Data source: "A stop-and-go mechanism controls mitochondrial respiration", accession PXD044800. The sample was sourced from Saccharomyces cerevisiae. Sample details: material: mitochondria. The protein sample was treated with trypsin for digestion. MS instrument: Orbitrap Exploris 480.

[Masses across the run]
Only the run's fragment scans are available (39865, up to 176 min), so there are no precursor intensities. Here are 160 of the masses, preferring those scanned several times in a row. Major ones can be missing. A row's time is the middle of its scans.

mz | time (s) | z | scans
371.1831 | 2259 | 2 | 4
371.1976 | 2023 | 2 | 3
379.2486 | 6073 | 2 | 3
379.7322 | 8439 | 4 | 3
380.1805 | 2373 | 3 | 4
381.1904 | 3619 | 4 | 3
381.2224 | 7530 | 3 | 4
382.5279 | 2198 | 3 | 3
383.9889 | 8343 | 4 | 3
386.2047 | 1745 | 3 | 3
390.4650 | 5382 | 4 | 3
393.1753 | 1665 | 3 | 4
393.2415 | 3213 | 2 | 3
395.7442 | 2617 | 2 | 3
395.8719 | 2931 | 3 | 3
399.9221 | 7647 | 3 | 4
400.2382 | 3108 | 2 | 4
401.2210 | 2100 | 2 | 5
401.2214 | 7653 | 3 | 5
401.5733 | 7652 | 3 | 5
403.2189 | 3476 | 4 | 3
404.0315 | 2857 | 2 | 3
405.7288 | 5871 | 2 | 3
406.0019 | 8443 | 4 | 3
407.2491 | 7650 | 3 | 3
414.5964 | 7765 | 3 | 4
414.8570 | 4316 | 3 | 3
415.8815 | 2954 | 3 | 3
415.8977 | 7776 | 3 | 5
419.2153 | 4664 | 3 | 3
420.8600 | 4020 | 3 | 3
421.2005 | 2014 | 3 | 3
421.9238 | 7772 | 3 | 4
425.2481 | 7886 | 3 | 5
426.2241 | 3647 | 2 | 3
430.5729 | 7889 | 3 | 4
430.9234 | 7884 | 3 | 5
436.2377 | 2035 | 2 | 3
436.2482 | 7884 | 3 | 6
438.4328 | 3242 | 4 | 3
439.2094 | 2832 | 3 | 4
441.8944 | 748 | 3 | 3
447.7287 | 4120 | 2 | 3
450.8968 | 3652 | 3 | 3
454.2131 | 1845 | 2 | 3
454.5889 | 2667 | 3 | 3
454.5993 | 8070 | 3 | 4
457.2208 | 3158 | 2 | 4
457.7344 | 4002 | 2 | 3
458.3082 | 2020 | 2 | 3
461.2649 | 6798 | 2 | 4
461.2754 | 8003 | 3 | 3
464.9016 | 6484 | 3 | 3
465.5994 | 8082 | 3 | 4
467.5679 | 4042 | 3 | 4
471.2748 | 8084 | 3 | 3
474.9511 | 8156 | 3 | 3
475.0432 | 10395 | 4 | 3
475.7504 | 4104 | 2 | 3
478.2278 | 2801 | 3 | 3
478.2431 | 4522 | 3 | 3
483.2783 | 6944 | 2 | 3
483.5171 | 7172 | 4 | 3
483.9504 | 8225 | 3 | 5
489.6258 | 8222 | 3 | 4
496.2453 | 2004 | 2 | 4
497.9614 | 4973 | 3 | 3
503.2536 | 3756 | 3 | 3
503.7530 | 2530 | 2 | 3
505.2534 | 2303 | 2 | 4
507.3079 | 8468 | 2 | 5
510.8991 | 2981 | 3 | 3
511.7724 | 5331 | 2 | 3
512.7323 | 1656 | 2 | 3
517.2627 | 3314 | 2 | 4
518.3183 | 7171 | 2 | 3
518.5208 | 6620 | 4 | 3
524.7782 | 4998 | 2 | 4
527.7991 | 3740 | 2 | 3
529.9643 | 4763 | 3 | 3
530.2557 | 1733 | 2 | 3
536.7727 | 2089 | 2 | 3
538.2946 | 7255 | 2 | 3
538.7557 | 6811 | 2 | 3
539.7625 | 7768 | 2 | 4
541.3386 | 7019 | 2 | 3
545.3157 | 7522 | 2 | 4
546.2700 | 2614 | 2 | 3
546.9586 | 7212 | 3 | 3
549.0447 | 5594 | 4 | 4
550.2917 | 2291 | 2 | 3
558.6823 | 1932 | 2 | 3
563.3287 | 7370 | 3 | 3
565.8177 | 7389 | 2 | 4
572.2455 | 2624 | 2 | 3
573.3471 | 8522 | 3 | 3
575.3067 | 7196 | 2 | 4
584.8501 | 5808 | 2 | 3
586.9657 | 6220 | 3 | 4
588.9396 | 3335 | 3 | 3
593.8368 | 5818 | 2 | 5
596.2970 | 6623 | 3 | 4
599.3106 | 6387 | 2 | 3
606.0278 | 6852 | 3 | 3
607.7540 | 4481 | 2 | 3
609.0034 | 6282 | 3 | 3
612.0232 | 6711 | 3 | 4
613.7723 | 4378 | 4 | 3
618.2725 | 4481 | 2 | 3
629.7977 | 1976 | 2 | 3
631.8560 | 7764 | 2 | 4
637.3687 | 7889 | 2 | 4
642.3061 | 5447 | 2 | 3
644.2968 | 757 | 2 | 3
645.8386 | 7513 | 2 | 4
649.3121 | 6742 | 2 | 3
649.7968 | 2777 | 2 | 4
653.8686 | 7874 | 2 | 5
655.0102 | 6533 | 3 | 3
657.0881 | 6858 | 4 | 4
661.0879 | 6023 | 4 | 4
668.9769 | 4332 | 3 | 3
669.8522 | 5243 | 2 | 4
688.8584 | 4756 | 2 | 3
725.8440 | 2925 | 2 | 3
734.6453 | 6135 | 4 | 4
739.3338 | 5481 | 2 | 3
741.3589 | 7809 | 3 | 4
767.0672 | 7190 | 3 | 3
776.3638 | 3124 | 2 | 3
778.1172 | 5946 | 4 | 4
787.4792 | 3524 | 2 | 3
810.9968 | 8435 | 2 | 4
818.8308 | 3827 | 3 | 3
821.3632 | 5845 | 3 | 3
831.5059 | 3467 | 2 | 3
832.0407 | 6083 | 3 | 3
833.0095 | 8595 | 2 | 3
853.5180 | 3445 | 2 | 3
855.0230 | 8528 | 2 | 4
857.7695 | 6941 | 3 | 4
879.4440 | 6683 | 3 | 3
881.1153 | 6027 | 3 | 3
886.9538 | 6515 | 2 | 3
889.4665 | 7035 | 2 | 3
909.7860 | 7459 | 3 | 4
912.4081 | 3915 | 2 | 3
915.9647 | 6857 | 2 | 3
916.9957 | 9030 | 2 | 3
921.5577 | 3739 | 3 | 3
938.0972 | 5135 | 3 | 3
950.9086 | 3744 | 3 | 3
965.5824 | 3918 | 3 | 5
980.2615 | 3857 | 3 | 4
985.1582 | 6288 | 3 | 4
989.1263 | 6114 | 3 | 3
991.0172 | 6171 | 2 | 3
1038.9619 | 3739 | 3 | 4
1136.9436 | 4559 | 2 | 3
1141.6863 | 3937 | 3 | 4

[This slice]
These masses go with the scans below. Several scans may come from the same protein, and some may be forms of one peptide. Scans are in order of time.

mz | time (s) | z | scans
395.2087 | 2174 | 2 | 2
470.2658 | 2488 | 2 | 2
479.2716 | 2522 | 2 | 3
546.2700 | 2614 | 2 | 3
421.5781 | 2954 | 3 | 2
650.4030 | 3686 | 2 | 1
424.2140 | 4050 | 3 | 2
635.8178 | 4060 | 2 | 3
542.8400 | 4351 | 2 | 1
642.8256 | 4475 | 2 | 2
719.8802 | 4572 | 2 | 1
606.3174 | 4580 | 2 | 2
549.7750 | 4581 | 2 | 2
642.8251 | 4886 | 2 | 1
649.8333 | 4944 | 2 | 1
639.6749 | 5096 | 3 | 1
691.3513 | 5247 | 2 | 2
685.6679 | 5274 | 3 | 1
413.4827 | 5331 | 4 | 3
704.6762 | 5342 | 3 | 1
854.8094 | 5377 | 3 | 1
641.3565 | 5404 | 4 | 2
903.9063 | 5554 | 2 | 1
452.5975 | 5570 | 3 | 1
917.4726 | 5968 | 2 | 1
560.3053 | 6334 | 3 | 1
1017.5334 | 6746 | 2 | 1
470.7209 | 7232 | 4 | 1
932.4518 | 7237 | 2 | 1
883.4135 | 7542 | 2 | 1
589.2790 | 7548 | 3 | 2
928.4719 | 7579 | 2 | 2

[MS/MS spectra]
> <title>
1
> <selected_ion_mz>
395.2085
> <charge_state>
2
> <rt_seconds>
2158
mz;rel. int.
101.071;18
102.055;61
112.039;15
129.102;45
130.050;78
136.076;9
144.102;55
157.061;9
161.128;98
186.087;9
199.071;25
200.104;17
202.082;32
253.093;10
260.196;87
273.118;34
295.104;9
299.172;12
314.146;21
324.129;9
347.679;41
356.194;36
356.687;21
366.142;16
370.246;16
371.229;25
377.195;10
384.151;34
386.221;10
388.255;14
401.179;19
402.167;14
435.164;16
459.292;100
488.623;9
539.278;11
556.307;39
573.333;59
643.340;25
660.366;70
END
Peptide call: ENSAVAAK - 0.65; alternatively ESNAVAAK - 0.25
The order of two neighbouring residues is in doubt.
From: Cytochrome b-c1 complex subunit 1, mitochondrial (COR1, P07256), if the peptide is right
Peak assignments for the first candidate: 102.055 (a1) | 129.102 (y1-H2O) | 273.118 (internal NSA) | 370.246 (y4-H2O) | 371.229 (y4-NH3) | 384.151 (b4-H2O) | 388.255 (y4) | 402.167 (b4) | 459.292 (y5) | 643.340 (y7-NH3) | 660.366 (y7)

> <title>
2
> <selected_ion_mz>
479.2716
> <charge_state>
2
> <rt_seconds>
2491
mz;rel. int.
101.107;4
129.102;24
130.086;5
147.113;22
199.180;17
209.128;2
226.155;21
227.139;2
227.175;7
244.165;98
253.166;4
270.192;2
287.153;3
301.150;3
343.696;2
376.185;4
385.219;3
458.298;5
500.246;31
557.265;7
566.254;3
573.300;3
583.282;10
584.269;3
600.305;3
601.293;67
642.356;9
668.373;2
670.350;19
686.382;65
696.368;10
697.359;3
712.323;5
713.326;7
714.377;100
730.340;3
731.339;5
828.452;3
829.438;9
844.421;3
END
Peptide call: LRDDTLPK - 0.99
From: Cytochrome b-c1 complex subunit 1, mitochondrial (COR1, P07256)
Peak assignments: 101.107 (imm. K) | 129.102 (y1-H2O) | 130.086 (y1-NH3) | 147.113 (y1) | 226.155 (y2-H2O) | 227.139 (y2-NH3) | 244.165 (y2) | 253.166 (b2-NH3) | 270.192 (b2) | 301.150 (b5++) | 385.219 (b3) | 458.298 (y4) | 500.246 (b4) | 573.300 (a5) | 583.282 (b5-H2O) | 584.269 (b5-NH3) | 601.293 (b5) | 686.382 (a6) | 696.368 (b6-H2O) | 714.377 (b6)

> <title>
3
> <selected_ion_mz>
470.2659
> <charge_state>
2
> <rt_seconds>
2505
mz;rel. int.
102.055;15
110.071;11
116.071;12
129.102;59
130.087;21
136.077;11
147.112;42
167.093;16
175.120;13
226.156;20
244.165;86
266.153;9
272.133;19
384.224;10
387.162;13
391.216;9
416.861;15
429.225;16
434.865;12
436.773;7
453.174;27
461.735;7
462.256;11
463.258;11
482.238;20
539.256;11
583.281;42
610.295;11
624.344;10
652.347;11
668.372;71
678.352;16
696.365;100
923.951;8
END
Peptide call: LRD(-h2o)DTLPK - 0.45; alternatively LRDD(-h2o)TLPK - 0.45
These differ only in where the modification sits.
From: Cytochrome b-c1 complex subunit 1, mitochondrial (COR1, P07256)
Peak assignments for the first candidate: 129.102 (y1-H2O) | 130.087 (y1-NH3) | 147.112 (y1) | 226.156 (y2-H2O) | 244.165 (y2) | 482.238 (b4) | 583.281 (b5) | 668.372 (a6) | 678.352 (b6-H2O) | 696.365 (b6)

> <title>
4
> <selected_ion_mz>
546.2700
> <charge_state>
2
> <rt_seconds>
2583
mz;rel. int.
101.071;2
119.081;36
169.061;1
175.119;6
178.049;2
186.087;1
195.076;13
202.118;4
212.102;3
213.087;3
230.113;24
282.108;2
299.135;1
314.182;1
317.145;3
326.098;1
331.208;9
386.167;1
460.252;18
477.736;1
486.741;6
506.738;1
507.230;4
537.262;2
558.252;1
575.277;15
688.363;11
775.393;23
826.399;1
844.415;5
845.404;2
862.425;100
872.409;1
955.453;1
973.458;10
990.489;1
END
Peptide call: TQSSLDEGVR - 0.99
From: Succinate dehydrogenase [ubiquinone] flavoprotein subunit, mitochondrial (SDH1, Q00711)
Peak assignments: 101.071 (imm. Q) | 175.119 (y1) | 202.118 (a2) | 212.102 (b2-H2O) | 213.087 (b2-NH3) | 230.113 (b2) | 299.135 (b3-H2O) | 314.182 (y3-NH3) | 317.145 (b3) | 331.208 (y3) | 386.167 (b4-H2O) | 460.252 (y4) | 486.741 (y9-H2O++) | 537.262 (precursor-H2O++) | 558.252 (y5-NH3) | 575.277 (y5) | 688.363 (y6) | 775.393 (y7) | 844.415 (y8-H2O) | 845.404 (y8-NH3) | 862.425 (y8) | 973.458 (y9-NH3) | 990.489 (y9)

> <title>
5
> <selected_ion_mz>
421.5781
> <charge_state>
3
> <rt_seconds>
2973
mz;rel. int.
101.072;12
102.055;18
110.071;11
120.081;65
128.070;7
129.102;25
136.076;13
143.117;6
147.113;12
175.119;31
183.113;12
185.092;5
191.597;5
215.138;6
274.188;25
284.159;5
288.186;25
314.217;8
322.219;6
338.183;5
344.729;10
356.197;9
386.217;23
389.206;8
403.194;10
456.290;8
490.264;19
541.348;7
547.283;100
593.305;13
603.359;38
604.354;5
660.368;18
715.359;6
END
Peptide call: KK(cam)AAFLGSEVR - 0.70
From: Cytochrome b-c1 complex subunit 1, mitochondrial (COR1, P07256), if the peptide is right
Peak assignments: 102.055 (imm. E) | 120.081 (imm. F) | 175.119 (y1) | 274.188 (y2) | 314.217 (b2) | 456.290 (b4) | 490.264 (y4) | 547.283 (y5) | 603.359 (b5) | 660.368 (y6)

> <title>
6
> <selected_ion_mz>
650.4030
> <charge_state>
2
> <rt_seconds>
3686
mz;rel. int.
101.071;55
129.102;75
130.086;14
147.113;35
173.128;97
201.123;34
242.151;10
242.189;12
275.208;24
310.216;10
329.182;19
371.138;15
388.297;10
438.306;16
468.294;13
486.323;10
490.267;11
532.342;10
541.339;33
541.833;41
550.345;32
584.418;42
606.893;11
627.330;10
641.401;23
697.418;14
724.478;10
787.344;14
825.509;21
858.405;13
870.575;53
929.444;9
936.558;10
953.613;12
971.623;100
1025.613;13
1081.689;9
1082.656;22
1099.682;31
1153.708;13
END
Peptide call: SLQTGTKPVLKK - 0.99
From: Cytochrome b-c1 complex subunit 1, mitochondrial (COR1, P07256)
Peak assignments: 101.071 (imm. Q) | 129.102 (y1-H2O) | 130.086 (y1-NH3) | 147.113 (y1) | 173.128 (a2) | 201.123 (b2) | 242.151 (internal LQ) | 275.208 (y2) | 329.182 (b3) | 388.297 (y3) | 438.306 (internal KPVL) | 486.323 (y9++) | 541.339 (y10-H2O++) | 541.833 (y10-NH3++) | 550.345 (y10++) | 584.418 (y5) | 606.893 (y11++) | 641.401 (precursor-H2O++) | 870.575 (y8) | 953.613 (y9-H2O) | 971.623 (y9) | 1025.613 (b10) | 1081.689 (y10-H2O) | 1082.656 (y10-NH3) | 1099.682 (y10) | 1153.708 (b11)

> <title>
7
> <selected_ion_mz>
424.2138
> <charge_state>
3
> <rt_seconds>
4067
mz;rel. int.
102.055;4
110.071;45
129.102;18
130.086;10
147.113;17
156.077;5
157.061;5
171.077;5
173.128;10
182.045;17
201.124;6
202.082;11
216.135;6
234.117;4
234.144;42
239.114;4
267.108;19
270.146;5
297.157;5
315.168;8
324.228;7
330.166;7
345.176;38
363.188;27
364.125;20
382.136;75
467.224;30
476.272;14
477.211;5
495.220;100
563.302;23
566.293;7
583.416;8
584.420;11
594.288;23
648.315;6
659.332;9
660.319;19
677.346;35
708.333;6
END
Peptide call: HEDLVNSIESK - 0.99
From: Cytochrome b-c1 complex subunit 1, mitochondrial (COR1, P07256)
Peak assignments: 102.055 (imm. E) | 110.071 (imm. H) | 129.102 (y1-H2O) | 130.086 (y1-NH3) | 147.113 (y1) | 173.128 (internal SI-CO) | 201.124 (internal SI) | 202.082 (internal NS) | 216.135 (y2-H2O) | 234.144 (y2) | 239.114 (a2) | 267.108 (b2) | 297.157 (internal NSI-H2O) | 315.168 (internal NSI) | 330.166 (internal SIE) | 345.176 (y3-H2O) | 363.188 (y3) | 364.125 (b3-H2O) | 382.136 (b3) | 467.224 (a4) | 476.272 (y4) | 477.211 (b4-H2O) | 495.220 (b4) | 563.302 (y5) | 566.293 (a5) | 594.288 (b5) | 659.332 (y6-H2O) | 660.319 (y6-NH3) | 677.346 (y6) | 708.333 (b6)

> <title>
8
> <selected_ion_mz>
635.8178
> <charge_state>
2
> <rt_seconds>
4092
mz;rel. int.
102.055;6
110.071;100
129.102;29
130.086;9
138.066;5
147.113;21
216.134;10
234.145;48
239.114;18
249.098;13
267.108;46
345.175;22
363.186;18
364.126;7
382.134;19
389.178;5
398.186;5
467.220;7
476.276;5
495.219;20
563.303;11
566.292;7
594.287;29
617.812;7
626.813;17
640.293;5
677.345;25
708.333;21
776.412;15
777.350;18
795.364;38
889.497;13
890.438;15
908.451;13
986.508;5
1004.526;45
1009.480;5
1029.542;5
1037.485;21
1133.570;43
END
The same neutral mass as scan 7, at another charge and at about the same time. Recurring here: that scan's b5, b6, y1, y2, y3, y4, y5 and y6.
Peptide call: HEDLVNSIESK - 0.99
From: Cytochrome b-c1 complex subunit 1, mitochondrial (COR1, P07256)
Peak assignments: 102.055 (imm. E) | 110.071 (imm. H) | 129.102 (y1-H2O) | 130.086 (y1-NH3) | 147.113 (y1) | 216.134 (y2-H2O) | 234.145 (y2) | 239.114 (a2) | 249.098 (b2-H2O) | 267.108 (b2) | 345.175 (y3-H2O) | 363.186 (y3) | 364.126 (b3-H2O) | 382.134 (b3) | 389.178 (b7-H2O++) | 398.186 (b7++) | 476.276 (y4) | 495.219 (b4) | 563.303 (y5) | 566.292 (a5) | 594.287 (b5) | 626.813 (precursor-H2O++) | 677.345 (y6) | 708.333 (b6) | 776.412 (y7) | 777.350 (b7-H2O) | 795.364 (b7) | 889.497 (y8) | 890.438 (b8-H2O) | 908.451 (b8) | 986.508 (y9-H2O) | 1004.526 (y9) | 1037.485 (b9) | 1133.570 (y10)

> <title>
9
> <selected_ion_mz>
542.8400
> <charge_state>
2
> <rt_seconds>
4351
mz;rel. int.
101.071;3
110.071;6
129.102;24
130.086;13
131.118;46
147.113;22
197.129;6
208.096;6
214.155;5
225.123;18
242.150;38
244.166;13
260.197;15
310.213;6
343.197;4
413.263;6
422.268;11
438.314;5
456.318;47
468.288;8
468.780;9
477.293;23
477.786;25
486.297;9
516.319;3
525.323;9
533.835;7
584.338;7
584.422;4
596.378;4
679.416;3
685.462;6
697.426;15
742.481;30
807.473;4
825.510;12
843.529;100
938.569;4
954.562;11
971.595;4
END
Peptide call: LQTGTKPVLK - 0.99
From: Cytochrome b-c1 complex subunit 1, mitochondrial (COR1, P07256)
Peak assignments: 101.071 (imm. Q) | 129.102 (y1-H2O) | 130.086 (y1-NH3) | 147.113 (y1) | 197.129 (internal PV) | 214.155 (a2) | 225.123 (b2-NH3) | 242.150 (b2) | 260.197 (y2) | 310.213 (internal PVL) | 343.197 (b3) | 413.263 (y8-H2O++) | 422.268 (y8++) | 456.318 (y4) | 477.293 (y9-H2O++) | 477.786 (y9-NH3++) | 486.297 (y9++) | 533.835 (precursor-H2O++) | 685.462 (y6) | 742.481 (y7) | 807.473 (b8-H2O) | 843.529 (y8) | 938.569 (b9) | 954.562 (y9-NH3) | 971.595 (y9)

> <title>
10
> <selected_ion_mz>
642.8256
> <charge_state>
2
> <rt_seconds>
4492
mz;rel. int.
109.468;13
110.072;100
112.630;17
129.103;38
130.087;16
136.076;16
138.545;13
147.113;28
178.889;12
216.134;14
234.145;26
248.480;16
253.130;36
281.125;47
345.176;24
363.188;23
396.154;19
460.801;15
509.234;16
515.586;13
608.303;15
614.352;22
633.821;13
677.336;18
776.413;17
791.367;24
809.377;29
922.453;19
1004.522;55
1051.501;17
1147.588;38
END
Relative to scan 8, this peptide measures about 14.02 Da heavier. Shared peaks include that scan's y1, y2, y3, y6, y7 and y9. Moved by the same mass: that scan's b2 to 281.125, b3 to 396.154, b4 to 509.234, b5 to 608.303, b7 to 809.377.
Peptide call: HE(me)DLVNSIESK - 0.90
From: Cytochrome b-c1 complex subunit 1, mitochondrial (COR1, P07256)
Peak assignments: 110.072 (imm. H) | 129.103 (y1-H2O) | 130.087 (y1-NH3) | 147.113 (y1) | 216.134 (y2-H2O) | 234.145 (y2) | 253.130 (a2) | 281.125 (b2) | 345.176 (y3-H2O) | 363.188 (y3) | 396.154 (b3) | 509.234 (b4) | 608.303 (b5) | 633.821 (precursor-H2O++) | 677.336 (y6) | 776.413 (y7) | 791.367 (b7-H2O) | 809.377 (b7) | 922.453 (b8) | 1004.522 (y9) | 1051.501 (b9) | 1147.588 (y10)

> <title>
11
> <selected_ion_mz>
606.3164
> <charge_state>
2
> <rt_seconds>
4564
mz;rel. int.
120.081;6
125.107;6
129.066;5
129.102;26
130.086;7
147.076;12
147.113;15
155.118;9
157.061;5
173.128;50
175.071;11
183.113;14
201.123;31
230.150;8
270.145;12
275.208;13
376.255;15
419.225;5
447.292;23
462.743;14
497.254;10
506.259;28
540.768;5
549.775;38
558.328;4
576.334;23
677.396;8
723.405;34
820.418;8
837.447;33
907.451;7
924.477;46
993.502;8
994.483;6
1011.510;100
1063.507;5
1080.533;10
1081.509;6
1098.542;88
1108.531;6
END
Peptide call: LSSSNFEATKK - 0.99
From: Cytochrome b-c1 complex subunit 1, mitochondrial (COR1, P07256)
Peak assignments: 120.081 (imm. F) | 129.102 (y1-H2O) | 130.086 (y1-NH3) | 147.076 (internal SS-CO) | 147.113 (y1) | 157.061 (internal SS-H2O) | 173.128 (a2) | 175.071 (internal SS) | 183.113 (b2-H2O) | 201.123 (b2) | 230.150 (internal TK) | 270.145 (b3-H2O) | 275.208 (y2) | 376.255 (y3) | 419.225 (y7++) | 447.292 (y4) | 462.743 (y8++) | 497.254 (y9-H2O++) | 506.259 (y9++) | 540.768 (y10-H2O++) | 549.775 (y10++) | 558.328 (y5-H2O) | 576.334 (y5) | 723.405 (y6) | 820.418 (y7-NH3) | 837.447 (y7) | 907.451 (y8-NH3) | 924.477 (y8) | 993.502 (y9-H2O) | 994.483 (y9-NH3) | 1011.510 (y9) | 1080.533 (y10-H2O) | 1081.509 (y10-NH3) | 1098.542 (y10)

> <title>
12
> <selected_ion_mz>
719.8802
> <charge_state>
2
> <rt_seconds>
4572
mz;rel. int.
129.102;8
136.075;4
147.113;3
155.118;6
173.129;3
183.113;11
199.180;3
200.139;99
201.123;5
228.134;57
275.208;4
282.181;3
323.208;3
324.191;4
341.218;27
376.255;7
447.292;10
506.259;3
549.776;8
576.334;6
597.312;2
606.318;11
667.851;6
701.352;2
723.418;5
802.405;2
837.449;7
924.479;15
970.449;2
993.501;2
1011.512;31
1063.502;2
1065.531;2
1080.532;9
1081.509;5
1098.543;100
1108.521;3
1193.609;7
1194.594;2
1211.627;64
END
Compared with scan 11, this peptide measures about 227.13 Da heavier. Shared peaks include that scan's y4, y5, y7, y8, y9, y9++, y10 and y10++.
Peptide call: NLLSSSNFEATKK - 0.99
From: Cytochrome b-c1 complex subunit 1, mitochondrial (COR1, P07256)
Peak assignments: 129.102 (y1-H2O) | 147.113 (y1) | 173.129 (internal LS-CO) | 183.113 (internal LS-H2O) | 200.139 (a2) | 201.123 (internal LS) | 228.134 (b2) | 275.208 (y2) | 323.208 (b3-H2O) | 324.191 (b3-NH3) | 341.218 (b3) | 376.255 (y3) | 447.292 (y4) | 506.259 (y9++) | 549.776 (y10++) | 576.334 (y5) | 597.312 (y11-H2O++) | 606.318 (y11++) | 837.449 (y7) | 924.479 (y8) | 993.501 (y9-H2O) | 1011.512 (y9) | 1063.502 (b10) | 1080.532 (y10-H2O) | 1081.509 (y10-NH3) | 1098.543 (y10) | 1193.609 (y11-H2O) | 1194.594 (y11-NH3) | 1211.627 (y11)

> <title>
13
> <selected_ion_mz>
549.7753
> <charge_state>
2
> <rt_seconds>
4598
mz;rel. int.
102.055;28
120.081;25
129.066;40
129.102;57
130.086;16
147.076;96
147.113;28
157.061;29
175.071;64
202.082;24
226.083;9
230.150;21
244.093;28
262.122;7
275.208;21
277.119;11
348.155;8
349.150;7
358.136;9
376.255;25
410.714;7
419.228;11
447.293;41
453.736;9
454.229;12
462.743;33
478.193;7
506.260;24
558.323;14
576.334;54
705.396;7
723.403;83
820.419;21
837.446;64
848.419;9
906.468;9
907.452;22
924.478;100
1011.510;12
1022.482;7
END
Relative to scan 11, this peptide measures about 113.08 Da lighter. Recurring here: that scan's y5, y6, y7, y7++, y8, y8++, y9 and y9++.
Peptide call: SSSNFEATKK - 0.99
From: Cytochrome b-c1 complex subunit 1, mitochondrial (COR1, P07256)
Peak assignments: 102.055 (imm. E) | 120.081 (imm. F) | 129.102 (y1-H2O) | 130.086 (y1-NH3) | 147.076 (a2) | 147.113 (y1) | 157.061 (b2-H2O) | 175.071 (b2) | 202.082 (internal SN) | 230.150 (internal TK) | 244.093 (b3-H2O) | 275.208 (y2) | 277.119 (internal FE) | 348.155 (internal FEA) | 349.150 (internal SNF) | 358.136 (b4-H2O) | 376.255 (y3) | 410.714 (y7-NH3++) | 419.228 (y7++) | 447.293 (y4) | 453.736 (y8-H2O++) | 454.229 (y8-NH3++) | 462.743 (y8++) | 478.193 (internal SNFE) | 506.260 (y9++) | 558.323 (y5-H2O) | 576.334 (y5) | 705.396 (y6-H2O) | 723.403 (y6) | 820.419 (y7-NH3) | 837.446 (y7) | 906.468 (y8-H2O) | 907.452 (y8-NH3) | 924.478 (y8) | 1011.510 (y9)

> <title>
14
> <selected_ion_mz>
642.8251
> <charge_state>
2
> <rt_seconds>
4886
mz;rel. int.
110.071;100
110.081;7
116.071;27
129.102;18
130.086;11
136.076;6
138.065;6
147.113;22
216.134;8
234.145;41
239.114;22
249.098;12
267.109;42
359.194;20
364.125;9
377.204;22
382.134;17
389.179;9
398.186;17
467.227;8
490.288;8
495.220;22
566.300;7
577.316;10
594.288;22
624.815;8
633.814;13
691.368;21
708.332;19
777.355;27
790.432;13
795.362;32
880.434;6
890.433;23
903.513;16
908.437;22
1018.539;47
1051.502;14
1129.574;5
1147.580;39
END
Same precursor as scan 10, but 7 min later. A modification may sit on another residue here, which would move the fragments between the two sites. Recurring here: scan 10's b9, y1, y2 and y10.
Peptide call: HEDLVNSIE(me)SK - 0.90
From: Cytochrome b-c1 complex subunit 1, mitochondrial (COR1, P07256)
Peak assignments: 110.071 (imm. H) | 129.102 (y1-H2O) | 130.086 (y1-NH3) | 147.113 (y1) | 216.134 (y2-H2O) | 234.145 (y2) | 239.114 (a2) | 249.098 (b2-H2O) | 267.109 (b2) | 359.194 (y3-H2O) | 364.125 (b3-H2O) | 377.204 (y3) | 382.134 (b3) | 389.179 (b7-H2O++) | 398.186 (b7++) | 467.227 (a4) | 490.288 (y4) | 495.220 (b4) | 577.316 (y5) | 594.288 (b5) | 633.814 (precursor-H2O++) | 691.368 (y6) | 708.332 (b6) | 777.355 (b7-H2O) | 790.432 (y7) | 795.362 (b7) | 890.433 (b8-H2O) | 903.513 (y8) | 908.437 (b8) | 1018.539 (y9) | 1051.502 (b9) | 1129.574 (y10-H2O) | 1147.580 (y10)

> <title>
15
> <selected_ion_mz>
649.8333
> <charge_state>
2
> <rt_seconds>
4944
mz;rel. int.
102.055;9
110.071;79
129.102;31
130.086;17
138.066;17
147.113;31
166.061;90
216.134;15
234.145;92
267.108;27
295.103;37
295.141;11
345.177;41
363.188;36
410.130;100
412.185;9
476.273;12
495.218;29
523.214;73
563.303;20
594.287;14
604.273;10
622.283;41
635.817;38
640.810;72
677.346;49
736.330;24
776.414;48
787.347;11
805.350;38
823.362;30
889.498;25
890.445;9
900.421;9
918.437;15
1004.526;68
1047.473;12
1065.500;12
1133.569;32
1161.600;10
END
Peptide call: unknown

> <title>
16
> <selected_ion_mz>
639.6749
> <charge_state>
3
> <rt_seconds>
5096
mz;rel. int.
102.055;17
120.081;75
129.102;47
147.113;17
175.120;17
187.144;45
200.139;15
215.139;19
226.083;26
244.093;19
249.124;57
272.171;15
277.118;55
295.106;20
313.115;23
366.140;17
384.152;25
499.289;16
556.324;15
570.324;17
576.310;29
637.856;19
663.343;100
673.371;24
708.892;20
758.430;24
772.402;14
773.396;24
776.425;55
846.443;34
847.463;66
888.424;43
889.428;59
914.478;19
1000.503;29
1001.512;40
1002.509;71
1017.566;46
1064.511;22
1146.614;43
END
Peptide call: ENSAVAAKEGLALSSNISR - 0.99
From: Cytochrome b-c1 complex subunit 1, mitochondrial (COR1, P07256)
Peak assignments: 102.055 (a1) | 175.120 (y1) | 200.139 (internal AK) | 226.083 (b2-H2O) | 244.093 (b2) | 313.115 (b3-H2O) | 384.152 (b4-H2O) | 576.310 (y5) | 637.856 (y12++) | 663.343 (y6) | 673.371 (y13++) | 708.892 (y14++) | 758.430 (y15++) | 776.425 (y7) | 847.463 (y8) | 1017.566 (y10) | 1146.614 (y11)

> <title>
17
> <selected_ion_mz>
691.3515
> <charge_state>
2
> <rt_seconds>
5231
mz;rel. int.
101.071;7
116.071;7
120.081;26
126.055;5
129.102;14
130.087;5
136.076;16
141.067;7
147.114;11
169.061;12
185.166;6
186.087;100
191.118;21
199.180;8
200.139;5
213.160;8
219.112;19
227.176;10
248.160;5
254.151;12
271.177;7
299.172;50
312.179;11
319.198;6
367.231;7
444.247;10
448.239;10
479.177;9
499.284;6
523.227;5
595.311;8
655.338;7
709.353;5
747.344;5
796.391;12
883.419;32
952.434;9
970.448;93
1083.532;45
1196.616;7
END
Peptide call: ANLLSSSNFEATK - 0.99
From: Cytochrome b-c1 complex subunit 1, mitochondrial (COR1, P07256)
Peak assignments: 120.081 (imm. F) | 129.102 (y1-H2O) | 130.087 (y1-NH3) | 147.114 (y1) | 169.061 (b2-NH3) | 186.087 (b2) | 199.180 (internal LL-CO) | 227.176 (internal LL) | 248.160 (y2) | 271.177 (a3) | 299.172 (b3) | 319.198 (y3) | 448.239 (y4) | 499.284 (b5) | 595.311 (y5) | 655.338 (b7-H2O) | 709.353 (y6) | 796.391 (y7) | 883.419 (y8) | 952.434 (y9-H2O) | 970.448 (y9) | 1083.532 (y10) | 1196.616 (y11)

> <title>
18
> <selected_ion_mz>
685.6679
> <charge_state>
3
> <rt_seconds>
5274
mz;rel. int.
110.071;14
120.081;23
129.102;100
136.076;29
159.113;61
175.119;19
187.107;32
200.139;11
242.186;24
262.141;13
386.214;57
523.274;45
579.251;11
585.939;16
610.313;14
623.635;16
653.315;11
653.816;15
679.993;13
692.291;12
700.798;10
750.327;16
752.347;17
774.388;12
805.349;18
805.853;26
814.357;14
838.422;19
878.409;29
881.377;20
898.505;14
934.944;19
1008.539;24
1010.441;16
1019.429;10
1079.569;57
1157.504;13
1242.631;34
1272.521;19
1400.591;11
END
Peptide call: SVLKQVQDFEENDHPNR - 0.99
From: Cytochrome b-c1 complex subunit 1, mitochondrial (COR1, P07256)
Peak assignments: 110.071 (imm. H) | 120.081 (imm. F) | 159.113 (a2) | 175.119 (y1) | 187.107 (b2) | 242.186 (internal LK) | 262.141 (y4++) | 386.214 (y3) | 523.274 (y4) | 579.251 (y9++) | 585.939 (y14+++) | 623.635 (y15+++) | 679.993 (precursor-NH3+++) | 692.291 (y11-NH3++) | 700.798 (y11++) | 750.327 (y12++) | 752.347 (y6) | 805.349 (y13-H2O++) | 805.853 (y13-NH3++) | 814.357 (y13++) | 878.409 (y14++) | 881.377 (y7) | 898.505 (b8) | 934.944 (y15++) | 1010.441 (y8) | 1157.504 (y9) | 1272.521 (y10) | 1400.591 (y11)

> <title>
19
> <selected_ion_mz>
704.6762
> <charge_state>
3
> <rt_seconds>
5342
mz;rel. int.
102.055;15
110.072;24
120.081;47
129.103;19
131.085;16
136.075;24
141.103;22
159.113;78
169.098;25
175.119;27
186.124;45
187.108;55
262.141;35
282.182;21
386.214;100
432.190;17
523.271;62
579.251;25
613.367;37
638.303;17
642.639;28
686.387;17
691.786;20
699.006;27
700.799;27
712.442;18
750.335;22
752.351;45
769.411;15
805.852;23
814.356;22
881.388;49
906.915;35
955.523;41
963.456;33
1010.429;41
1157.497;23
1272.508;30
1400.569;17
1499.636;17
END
Compared with scan 18, the neutral mass is about 57.02 Da heavier. Shared peaks include that scan's y8, y9, y9++, y10, y11, y11++, y12++ and y13++. Shifted by that mass, divided by the ion's charge: scan 18's b8 to 955.523, y14++ to 906.915, y15++ to 963.456, y15+++ to 642.639.
Peptide call: SVLK(cam)QVQDFEENDHPNR - 0.90
From: Cytochrome b-c1 complex subunit 1, mitochondrial (COR1, P07256)
Peak assignments: 102.055 (imm. E) | 110.072 (imm. H) | 120.081 (imm. F) | 159.113 (a2) | 169.098 (b2-H2O) | 175.119 (y1) | 187.108 (b2) | 262.141 (y4++) | 282.182 (b3-H2O) | 386.214 (y3) | 432.190 (y7-H2O++) | 523.271 (y4) | 579.251 (y9++) | 613.367 (b5) | 638.303 (y5) | 642.639 (y15+++) | 691.786 (y11-H2O++) | 699.006 (precursor-NH3+++) | 700.799 (y11++) | 712.442 (b6) | 750.335 (y12++) | 752.351 (y6) | 805.852 (y13-NH3++) | 814.356 (y13++) | 881.388 (y7) | 906.915 (y14++) | 955.523 (b8) | 963.456 (y15++) | 1010.429 (y8) | 1157.497 (y9) | 1272.508 (y10) | 1400.569 (y11) | 1499.636 (y12)

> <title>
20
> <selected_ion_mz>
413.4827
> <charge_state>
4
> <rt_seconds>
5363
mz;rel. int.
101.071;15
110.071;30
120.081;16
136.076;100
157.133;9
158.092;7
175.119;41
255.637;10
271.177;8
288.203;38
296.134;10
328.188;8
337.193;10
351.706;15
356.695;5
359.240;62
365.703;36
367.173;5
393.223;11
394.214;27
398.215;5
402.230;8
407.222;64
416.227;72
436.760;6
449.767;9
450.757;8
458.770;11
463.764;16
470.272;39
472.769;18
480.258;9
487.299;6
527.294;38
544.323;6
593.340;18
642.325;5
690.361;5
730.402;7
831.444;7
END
Peptide call: TGHALLHTLYGQALR - 0.99
From: Succinate dehydrogenase [ubiquinone] flavoprotein subunit, mitochondrial (SDH1, Q00711)
Peak assignments: 101.071 (imm. Q) | 110.071 (imm. H) | 136.076 (imm. Y) | 158.092 (y1-NH3) | 175.119 (y1) | 271.177 (y2-NH3) | 288.203 (y2) | 296.134 (b3) | 356.695 (b7-H2O++) | 359.240 (y3) | 365.703 (b7++) | 367.173 (b4) | 407.222 (b8-H2O++) | 416.227 (b8++) | 463.764 (b9-H2O++) | 470.272 (y4-NH3) | 472.769 (b9++) | 480.258 (b5) | 487.299 (y4) | 527.294 (y5-NH3) | 544.323 (y5) | 593.340 (b6) | 690.361 (y6-NH3) | 730.402 (b7) | 831.444 (b8)

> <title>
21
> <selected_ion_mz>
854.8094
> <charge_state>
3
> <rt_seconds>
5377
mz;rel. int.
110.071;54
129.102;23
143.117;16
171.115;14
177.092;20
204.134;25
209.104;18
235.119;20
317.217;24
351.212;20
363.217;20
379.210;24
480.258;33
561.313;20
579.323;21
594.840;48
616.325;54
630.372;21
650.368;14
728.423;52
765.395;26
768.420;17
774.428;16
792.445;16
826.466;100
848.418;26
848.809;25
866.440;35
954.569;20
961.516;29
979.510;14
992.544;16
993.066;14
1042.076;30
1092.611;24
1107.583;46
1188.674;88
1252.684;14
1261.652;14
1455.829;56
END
Peptide call: AVAHTVADTLQPGLPHKPLPSDLGK - 0.99
From: Succinate dehydrogenase [ubiquinone] flavoprotein subunit, mitochondrial (SDH1, Q00711)
Peak assignments: 110.071 (imm. H) | 129.102 (y1-H2O) | 143.117 (a2) | 171.115 (b2) | 204.134 (y2) | 209.104 (internal AH) | 235.119 (internal PH) | 317.217 (y3) | 351.212 (a4) | 379.210 (b4) | 480.258 (b5) | 561.313 (b6-H2O) | 579.323 (b6) | 594.840 (y11++) | 616.325 (y6) | 630.372 (internal PGLPHK) | 650.368 (b7) | 728.423 (y14++) | 765.395 (b8) | 774.428 (y22+++) | 792.445 (y15++) | 826.466 (y8) | 848.418 (b9-H2O) | 848.809 (precursor-H2O+++) | 866.440 (b9) | 954.569 (y9) | 961.516 (b10-H2O) | 979.510 (b10) | 992.544 (y19++) | 1042.076 (y20++) | 1092.611 (y21++) | 1107.583 (b11) | 1188.674 (y11) | 1261.652 (b13) | 1455.829 (y14)

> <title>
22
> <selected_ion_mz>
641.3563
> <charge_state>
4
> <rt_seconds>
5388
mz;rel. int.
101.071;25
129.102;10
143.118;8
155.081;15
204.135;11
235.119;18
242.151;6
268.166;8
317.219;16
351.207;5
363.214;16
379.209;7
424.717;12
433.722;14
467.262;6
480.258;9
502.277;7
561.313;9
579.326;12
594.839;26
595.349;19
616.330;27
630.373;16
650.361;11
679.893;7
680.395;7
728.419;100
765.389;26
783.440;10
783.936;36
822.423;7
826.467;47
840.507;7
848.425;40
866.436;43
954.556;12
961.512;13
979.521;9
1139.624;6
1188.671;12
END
The same neutral mass as scan 21, at another charge and at about the same time. The peaks in common include scan 21's y2, y3, y6, y8, y9, y11, y11++ and y14++.
Peptide call: AVAHTVADTLQPGLPHKPLPSDLGK - 0.99
From: Succinate dehydrogenase [ubiquinone] flavoprotein subunit, mitochondrial (SDH1, Q00711)
Peak assignments: 101.071 (imm. Q) | 129.102 (y1-H2O) | 143.118 (a2) | 155.081 (internal PG) | 204.135 (y2) | 235.119 (internal PH) | 242.151 (b3) | 268.166 (internal PGL) | 317.219 (y3) | 363.214 (internal PHK) | 379.209 (b4) | 424.717 (b9-H2O++) | 433.722 (b9++) | 480.258 (b5) | 502.277 (internal PGLPH) | 561.313 (b6-H2O) | 579.326 (b6) | 594.839 (y11++) | 616.330 (y6) | 630.373 (internal PGLPHK) | 650.361 (b7) | 679.893 (y13++) | 680.395 (y13++ iso1) | 728.419 (y14++) | 765.389 (b8) | 783.440 (y15-H2O++) | 783.936 (y15-NH3++) | 826.467 (y8) | 848.425 (b9-H2O) | 866.436 (b9) | 954.556 (y9) | 961.512 (b10-H2O) | 979.521 (b10) | 1188.671 (y11)

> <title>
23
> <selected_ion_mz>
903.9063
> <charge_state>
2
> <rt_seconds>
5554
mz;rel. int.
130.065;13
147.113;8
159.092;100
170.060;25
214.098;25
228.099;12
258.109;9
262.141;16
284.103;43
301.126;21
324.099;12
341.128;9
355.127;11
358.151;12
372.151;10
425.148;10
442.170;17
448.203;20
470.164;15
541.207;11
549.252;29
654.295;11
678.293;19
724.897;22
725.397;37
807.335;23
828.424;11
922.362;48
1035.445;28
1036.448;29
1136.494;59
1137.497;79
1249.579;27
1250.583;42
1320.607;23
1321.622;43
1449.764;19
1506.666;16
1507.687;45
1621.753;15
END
Peptide call: WNGEALTIDEETGEDK - 0.99
From: Succinate dehydrogenase [ubiquinone] flavoprotein subunit, mitochondrial (SDH1, Q00711)
Peak assignments: 147.113 (y1) | 159.092 (imm. W) | 258.109 (internal GEA) | 262.141 (y2) | 284.103 (b2-NH3) | 301.126 (b2) | 341.128 (b3-NH3) | 358.151 (b3) | 372.151 (internal NGEA) | 448.203 (y4) | 470.164 (b4-NH3) | 541.207 (b5-NH3) | 549.252 (y5) | 654.295 (b6-NH3) | 678.293 (y6) | 807.335 (y7) | 922.362 (y8) | 1035.445 (y9) | 1036.448 (y9 iso1) | 1136.494 (y10) | 1137.497 (y10 iso1) | 1249.579 (y11) | 1320.607 (y12) | 1506.666 (y14)

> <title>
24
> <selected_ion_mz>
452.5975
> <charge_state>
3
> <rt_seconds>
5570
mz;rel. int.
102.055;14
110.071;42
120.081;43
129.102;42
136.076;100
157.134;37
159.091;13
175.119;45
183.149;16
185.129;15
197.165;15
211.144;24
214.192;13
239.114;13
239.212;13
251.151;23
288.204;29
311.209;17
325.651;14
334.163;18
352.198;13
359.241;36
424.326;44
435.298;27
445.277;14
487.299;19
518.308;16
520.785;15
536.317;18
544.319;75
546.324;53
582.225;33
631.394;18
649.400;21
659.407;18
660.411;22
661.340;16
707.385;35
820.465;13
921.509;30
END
Compared with scan 20, this peptide measures about 295.13 Da lighter. The peaks in common include scan 20's y1, y2, y3, y4 and y5. Shifted by that mass: that scan's b5 to 185.129 (b2 here), b8 to 536.317 (b5 here).
Peptide call: ALLHTLYGQALR - 0.99
From: Succinate dehydrogenase [ubiquinone] flavoprotein subunit, mitochondrial (SDH1, Q00711)
Peak assignments: 110.071 (imm. H) | 136.076 (imm. Y) | 157.134 (a2) | 175.119 (y1) | 185.129 (b2) | 239.114 (internal HT) | 251.151 (internal LH) | 288.204 (y2) | 352.198 (internal LHT) | 359.241 (y3) | 487.299 (y4) | 518.308 (b5-H2O) | 520.785 (y9-H2O++) | 536.317 (b5) | 544.319 (y5) | 631.394 (b6-H2O) | 649.400 (b6) | 707.385 (y6) | 820.465 (y7) | 921.509 (y8)

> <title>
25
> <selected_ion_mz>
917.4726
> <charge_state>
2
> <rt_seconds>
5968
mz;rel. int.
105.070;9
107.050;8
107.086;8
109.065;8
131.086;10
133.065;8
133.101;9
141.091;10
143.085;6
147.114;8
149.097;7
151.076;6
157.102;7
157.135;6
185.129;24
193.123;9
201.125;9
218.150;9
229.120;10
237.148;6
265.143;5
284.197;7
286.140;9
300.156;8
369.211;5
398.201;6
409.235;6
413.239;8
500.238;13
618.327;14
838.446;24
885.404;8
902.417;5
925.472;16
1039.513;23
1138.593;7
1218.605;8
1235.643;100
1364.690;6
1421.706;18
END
Peptide call: LAVEGEPVNSPNYFVAK - 0.99
From: Cytochrome b-c1 complex subunit 1, mitochondrial (COR1, P07256)
Peak assignments: 147.114 (y1) | 157.135 (a2) | 185.129 (b2) | 201.125 (y2-NH3) | 218.150 (y2) | 229.120 (internal VE) | 284.197 (b3) | 286.140 (internal VEG) | 300.156 (internal AVE) | 398.201 (internal PVNS) | 413.239 (b4) | 618.327 (y11++) | 838.446 (y7) | 925.472 (y8) | 1039.513 (y9) | 1138.593 (y10) | 1218.605 (y11-NH3) | 1235.643 (y11) | 1364.690 (y12) | 1421.706 (y13)

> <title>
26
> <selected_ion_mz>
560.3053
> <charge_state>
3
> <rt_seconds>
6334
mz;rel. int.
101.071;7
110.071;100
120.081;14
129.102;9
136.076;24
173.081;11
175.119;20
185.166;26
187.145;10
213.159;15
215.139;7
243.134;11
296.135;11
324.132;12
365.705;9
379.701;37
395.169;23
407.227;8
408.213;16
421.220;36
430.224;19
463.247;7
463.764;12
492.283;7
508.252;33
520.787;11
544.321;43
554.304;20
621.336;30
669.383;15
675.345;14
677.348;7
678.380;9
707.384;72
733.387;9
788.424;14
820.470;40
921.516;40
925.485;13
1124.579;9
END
Against scan 20, the neutral mass is about 27.99 Da heavier. Shared peaks include scan 20's y1 and y5. Moved by the same mass, divided by the ion's charge: scan 20's b3 to 324.132, b4 to 395.169, b5 to 508.252, b6 to 621.336, b7++ to 379.701.
Peptide call: (fo)-TGHALLHTLYGQALR - 0.65; alternatively T(fo)GHALLHTLYGQALR - 0.10
These differ only in where the modification sits.
From: Succinate dehydrogenase [ubiquinone] flavoprotein subunit, mitochondrial (SDH1, Q00711), if the peptide is right
Peak assignments for the first candidate: 101.071 (imm. Q) | 110.071 (imm. H) | 136.076 (imm. Y) | 175.119 (y1) | 187.145 (internal TL-CO) | 215.139 (internal TL) | 296.135 (a3) | 324.132 (b3) | 379.701 (b7++) | 395.169 (b4) | 421.220 (b8-H2O++) | 430.224 (b8++) | 508.252 (b5) | 520.787 (y9-H2O++) | 544.321 (y5) | 554.304 (precursor-H2O+++) | 621.336 (b6) | 669.383 (y12-H2O++) | 707.384 (y6) | 820.470 (y7) | 921.516 (y8)

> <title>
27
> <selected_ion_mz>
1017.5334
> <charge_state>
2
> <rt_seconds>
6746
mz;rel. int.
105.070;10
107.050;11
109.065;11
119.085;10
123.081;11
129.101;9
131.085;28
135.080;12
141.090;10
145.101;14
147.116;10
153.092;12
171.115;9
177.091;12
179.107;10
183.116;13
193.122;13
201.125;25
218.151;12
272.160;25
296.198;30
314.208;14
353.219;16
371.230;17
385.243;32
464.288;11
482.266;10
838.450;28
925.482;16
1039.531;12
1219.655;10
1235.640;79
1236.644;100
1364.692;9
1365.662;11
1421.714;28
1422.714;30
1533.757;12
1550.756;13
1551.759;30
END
Against scan 25, the neutral mass is about 200.12 Da heavier. Shared peaks include scan 25's y1, y2, y7, y8, y9, y11, y12 and y13. Moved by the same mass: that scan's b2 to 385.243 (b4 here).
Peptide call: ISLAVEGEPVNSPNYFVAK - 0.99
From: Cytochrome b-c1 complex subunit 1, mitochondrial (COR1, P07256)
Peak assignments: 129.101 (y1-H2O) | 147.116 (y1) | 171.115 (internal AV) | 183.116 (b2-H2O) | 201.125 (b2) | 218.151 (y2) | 272.160 (internal SLA) | 296.198 (b3-H2O) | 314.208 (b3) | 371.230 (internal SLAV) | 385.243 (b4) | 464.288 (y4) | 838.450 (y7) | 925.482 (y8) | 1039.531 (y9) | 1235.640 (y11) | 1236.644 (y11 iso1) | 1364.692 (y12) | 1421.714 (y13) | 1422.714 (y13 iso1) | 1550.756 (y14)

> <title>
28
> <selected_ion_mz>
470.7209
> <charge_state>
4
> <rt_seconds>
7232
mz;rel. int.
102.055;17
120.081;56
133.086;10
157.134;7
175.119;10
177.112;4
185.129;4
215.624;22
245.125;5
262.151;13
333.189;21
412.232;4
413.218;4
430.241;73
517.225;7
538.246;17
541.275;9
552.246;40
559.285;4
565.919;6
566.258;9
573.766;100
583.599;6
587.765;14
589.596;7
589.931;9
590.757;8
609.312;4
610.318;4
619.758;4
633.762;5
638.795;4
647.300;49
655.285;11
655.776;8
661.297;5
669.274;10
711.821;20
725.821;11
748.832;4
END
Peptide call: LAAQIFGSYNAFEPASR with a calcium ion in place of two protons (+37.947 Da); the site is not settled - 0.40
From: Cytochrome b-c1 complex subunit 1, mitochondrial (COR1, P07256), if the peptide is right
Peak assignments: 120.081 (imm. F) | 157.134 (a2) | 175.119 (y1) | 185.129 (b2) | 215.624 (y4++) | 245.125 (y2-NH3) | 262.151 (y2) | 333.189 (y3) | 412.232 (y4-H2O) | 413.218 (y4-NH3) | 430.241 (y4) | 748.832 (y13++)

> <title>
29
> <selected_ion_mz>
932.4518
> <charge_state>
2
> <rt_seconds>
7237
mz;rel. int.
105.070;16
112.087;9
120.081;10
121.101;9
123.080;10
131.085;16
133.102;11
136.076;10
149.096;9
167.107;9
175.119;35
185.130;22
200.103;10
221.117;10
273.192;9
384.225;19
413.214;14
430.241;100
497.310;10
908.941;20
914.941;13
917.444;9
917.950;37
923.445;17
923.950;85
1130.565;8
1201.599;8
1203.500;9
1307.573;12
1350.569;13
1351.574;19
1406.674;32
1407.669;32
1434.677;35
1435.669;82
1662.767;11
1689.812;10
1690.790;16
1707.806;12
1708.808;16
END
Peptide call: LAAQIFGSYNAFEPASR with a sodium ion in place of a proton (+21.982 Da) (unlocalised) - 0.35
From: Cytochrome b-c1 complex subunit 1, mitochondrial (COR1, P07256), if the peptide is right
Peak assignments: 112.087 (imm. R-NH3) | 120.081 (imm. F) | 136.076 (imm. Y) | 175.119 (y1) | 185.130 (b2) | 200.103 (internal AQ) | 384.225 (b4) | 413.214 (y4-NH3) | 430.241 (y4) | 497.310 (b5) | 923.445 (precursor-H2O++) | 923.950 (precursor-NH3++) | 1203.500 (y11-NH3) | 1350.569 (y12-NH3) | 1351.574 (y12-NH3 iso1) | 1406.674 (a13) | 1407.669 (a13 iso1) | 1434.677 (b13) | 1662.767 (y15-NH3) | 1689.812 (b16)

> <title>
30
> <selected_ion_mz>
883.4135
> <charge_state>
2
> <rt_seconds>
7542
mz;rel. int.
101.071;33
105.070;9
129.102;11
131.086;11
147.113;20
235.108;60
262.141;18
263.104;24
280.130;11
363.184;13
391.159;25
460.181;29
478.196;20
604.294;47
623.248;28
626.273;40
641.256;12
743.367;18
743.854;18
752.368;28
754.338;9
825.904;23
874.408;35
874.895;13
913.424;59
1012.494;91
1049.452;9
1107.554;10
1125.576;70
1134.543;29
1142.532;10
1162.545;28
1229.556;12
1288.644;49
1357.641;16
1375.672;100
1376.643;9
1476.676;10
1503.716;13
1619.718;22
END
Peptide call: unassigned

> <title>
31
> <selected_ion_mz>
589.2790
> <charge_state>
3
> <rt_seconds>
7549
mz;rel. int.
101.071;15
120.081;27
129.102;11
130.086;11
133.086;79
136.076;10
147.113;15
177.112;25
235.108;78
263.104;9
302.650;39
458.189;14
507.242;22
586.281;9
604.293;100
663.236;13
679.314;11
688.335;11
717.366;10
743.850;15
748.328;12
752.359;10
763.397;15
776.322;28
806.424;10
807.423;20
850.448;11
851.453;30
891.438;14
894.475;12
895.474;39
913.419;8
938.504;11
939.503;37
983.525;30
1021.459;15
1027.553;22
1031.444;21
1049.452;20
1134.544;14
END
Peptide call: unknown

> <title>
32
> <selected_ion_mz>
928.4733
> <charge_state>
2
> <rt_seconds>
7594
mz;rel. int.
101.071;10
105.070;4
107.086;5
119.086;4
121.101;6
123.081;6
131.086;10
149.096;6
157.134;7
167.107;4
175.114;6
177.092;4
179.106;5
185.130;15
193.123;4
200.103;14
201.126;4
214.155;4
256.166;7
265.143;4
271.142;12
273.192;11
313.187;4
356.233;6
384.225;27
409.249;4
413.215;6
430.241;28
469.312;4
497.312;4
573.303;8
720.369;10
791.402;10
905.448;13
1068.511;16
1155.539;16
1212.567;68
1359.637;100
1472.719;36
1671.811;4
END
Peptide call: LAAQIFGSYNAFE(me)PASR - 0.90
From: Cytochrome b-c1 complex subunit 1, mitochondrial (COR1, P07256)
Peak assignments: 101.071 (imm. Q) | 157.134 (a2) | 185.130 (b2) | 200.103 (internal AQ) | 256.166 (b3) | 271.142 (internal AAQ) | 313.187 (internal AQI) | 384.225 (b4) | 413.215 (y4-NH3) | 430.241 (y4) | 469.312 (a5) | 497.312 (b5) | 573.303 (y5) | 720.369 (y6) | 791.402 (y7) | 905.448 (y8) | 1068.511 (y9) | 1155.539 (y10) | 1212.567 (y11) | 1359.637 (y12) | 1472.719 (y13) | 1671.811 (y15)

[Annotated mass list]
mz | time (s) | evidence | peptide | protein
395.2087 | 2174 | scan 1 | ENSAVAAK (uncertain) | COR1, if the peptide is right
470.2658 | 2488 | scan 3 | LRD(-h2o)DTLPK (site uncertain) | COR1
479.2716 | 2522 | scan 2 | LRDDTLPK | COR1
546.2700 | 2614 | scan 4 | TQSSLDEGVR | SDH1
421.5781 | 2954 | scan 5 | KK(cam)AAFLGSEVR (uncertain) | COR1, if the peptide is right
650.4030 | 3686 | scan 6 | SLQTGTKPVLKK | COR1
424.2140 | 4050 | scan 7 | HEDLVNSIESK | COR1
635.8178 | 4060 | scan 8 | HEDLVNSIESK | COR1
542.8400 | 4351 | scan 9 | LQTGTKPVLK | COR1
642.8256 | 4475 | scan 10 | HE(me)DLVNSIESK | COR1
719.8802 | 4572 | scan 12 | NLLSSSNFEATKK | COR1
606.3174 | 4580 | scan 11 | LSSSNFEATKK | COR1
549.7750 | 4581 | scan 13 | SSSNFEATKK | COR1
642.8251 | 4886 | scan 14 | HEDLVNSIE(me)SK | COR1
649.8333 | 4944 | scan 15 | unknown | -
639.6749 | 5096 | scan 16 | ENSAVAAKEGLALSSNISR | COR1
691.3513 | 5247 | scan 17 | ANLLSSSNFEATK | COR1
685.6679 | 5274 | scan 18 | SVLKQVQDFEENDHPNR | COR1
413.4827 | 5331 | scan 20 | TGHALLHTLYGQALR | SDH1
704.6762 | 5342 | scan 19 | SVLK(cam)QVQDFEENDHPNR | COR1
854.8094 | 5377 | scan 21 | AVAHTVADTLQPGLPHKPLPSDLGK | SDH1
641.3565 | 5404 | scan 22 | AVAHTVADTLQPGLPHKPLPSDLGK | SDH1
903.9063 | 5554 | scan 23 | WNGEALTIDEETGEDK | SDH1
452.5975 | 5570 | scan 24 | ALLHTLYGQALR | SDH1
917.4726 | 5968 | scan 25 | LAVEGEPVNSPNYFVAK | COR1
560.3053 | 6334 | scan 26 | (fo)-TGHALLHTLYGQALR (uncertain) | SDH1, if the peptide is right
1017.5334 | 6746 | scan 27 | ISLAVEGEPVNSPNYFVAK | COR1
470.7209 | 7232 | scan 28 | LAAQIFGSYNAFEPASR + a calcium ion in place of two protons (+37.947 Da) (site open) (only a guess) | COR1, if the peptide is right
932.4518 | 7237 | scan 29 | LAAQIFGSYNAFEPASR with a sodium ion in place of a proton (+21.982 Da); the site is not settled (only a guess) | COR1, if the peptide is right
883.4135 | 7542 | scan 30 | unknown | -
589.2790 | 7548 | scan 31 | unknown | -
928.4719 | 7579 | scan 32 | LAAQIFGSYNAFE(me)PASR | COR1

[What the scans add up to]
- Scans 2, 3, 6, 7, 8, 9, 10, 11, 12, 13, 14, 16, 17, 18, 19, 25, 27 and 32: 13 peptides of Cytochrome b-c1 complex subunit 1, mitochondrial (COR1, P07256). These scans cover residues 81-99, 129-159, 216-226, 229-240, 251-258 and 261-296 of its 457 residues. Scans 1, 5, 28 and 29 may belong here too.
- Scans 4, 20, 21, 22, 23 and 24: 5 peptides of Succinate dehydrogenase [ubiquinone] flavoprotein subunit, mitochondrial (SDH1, Q00711). These scans cover residues 187-201, 408-423, 459-483 and 521-530 of its 640 residues. Scan 26 may belong here too.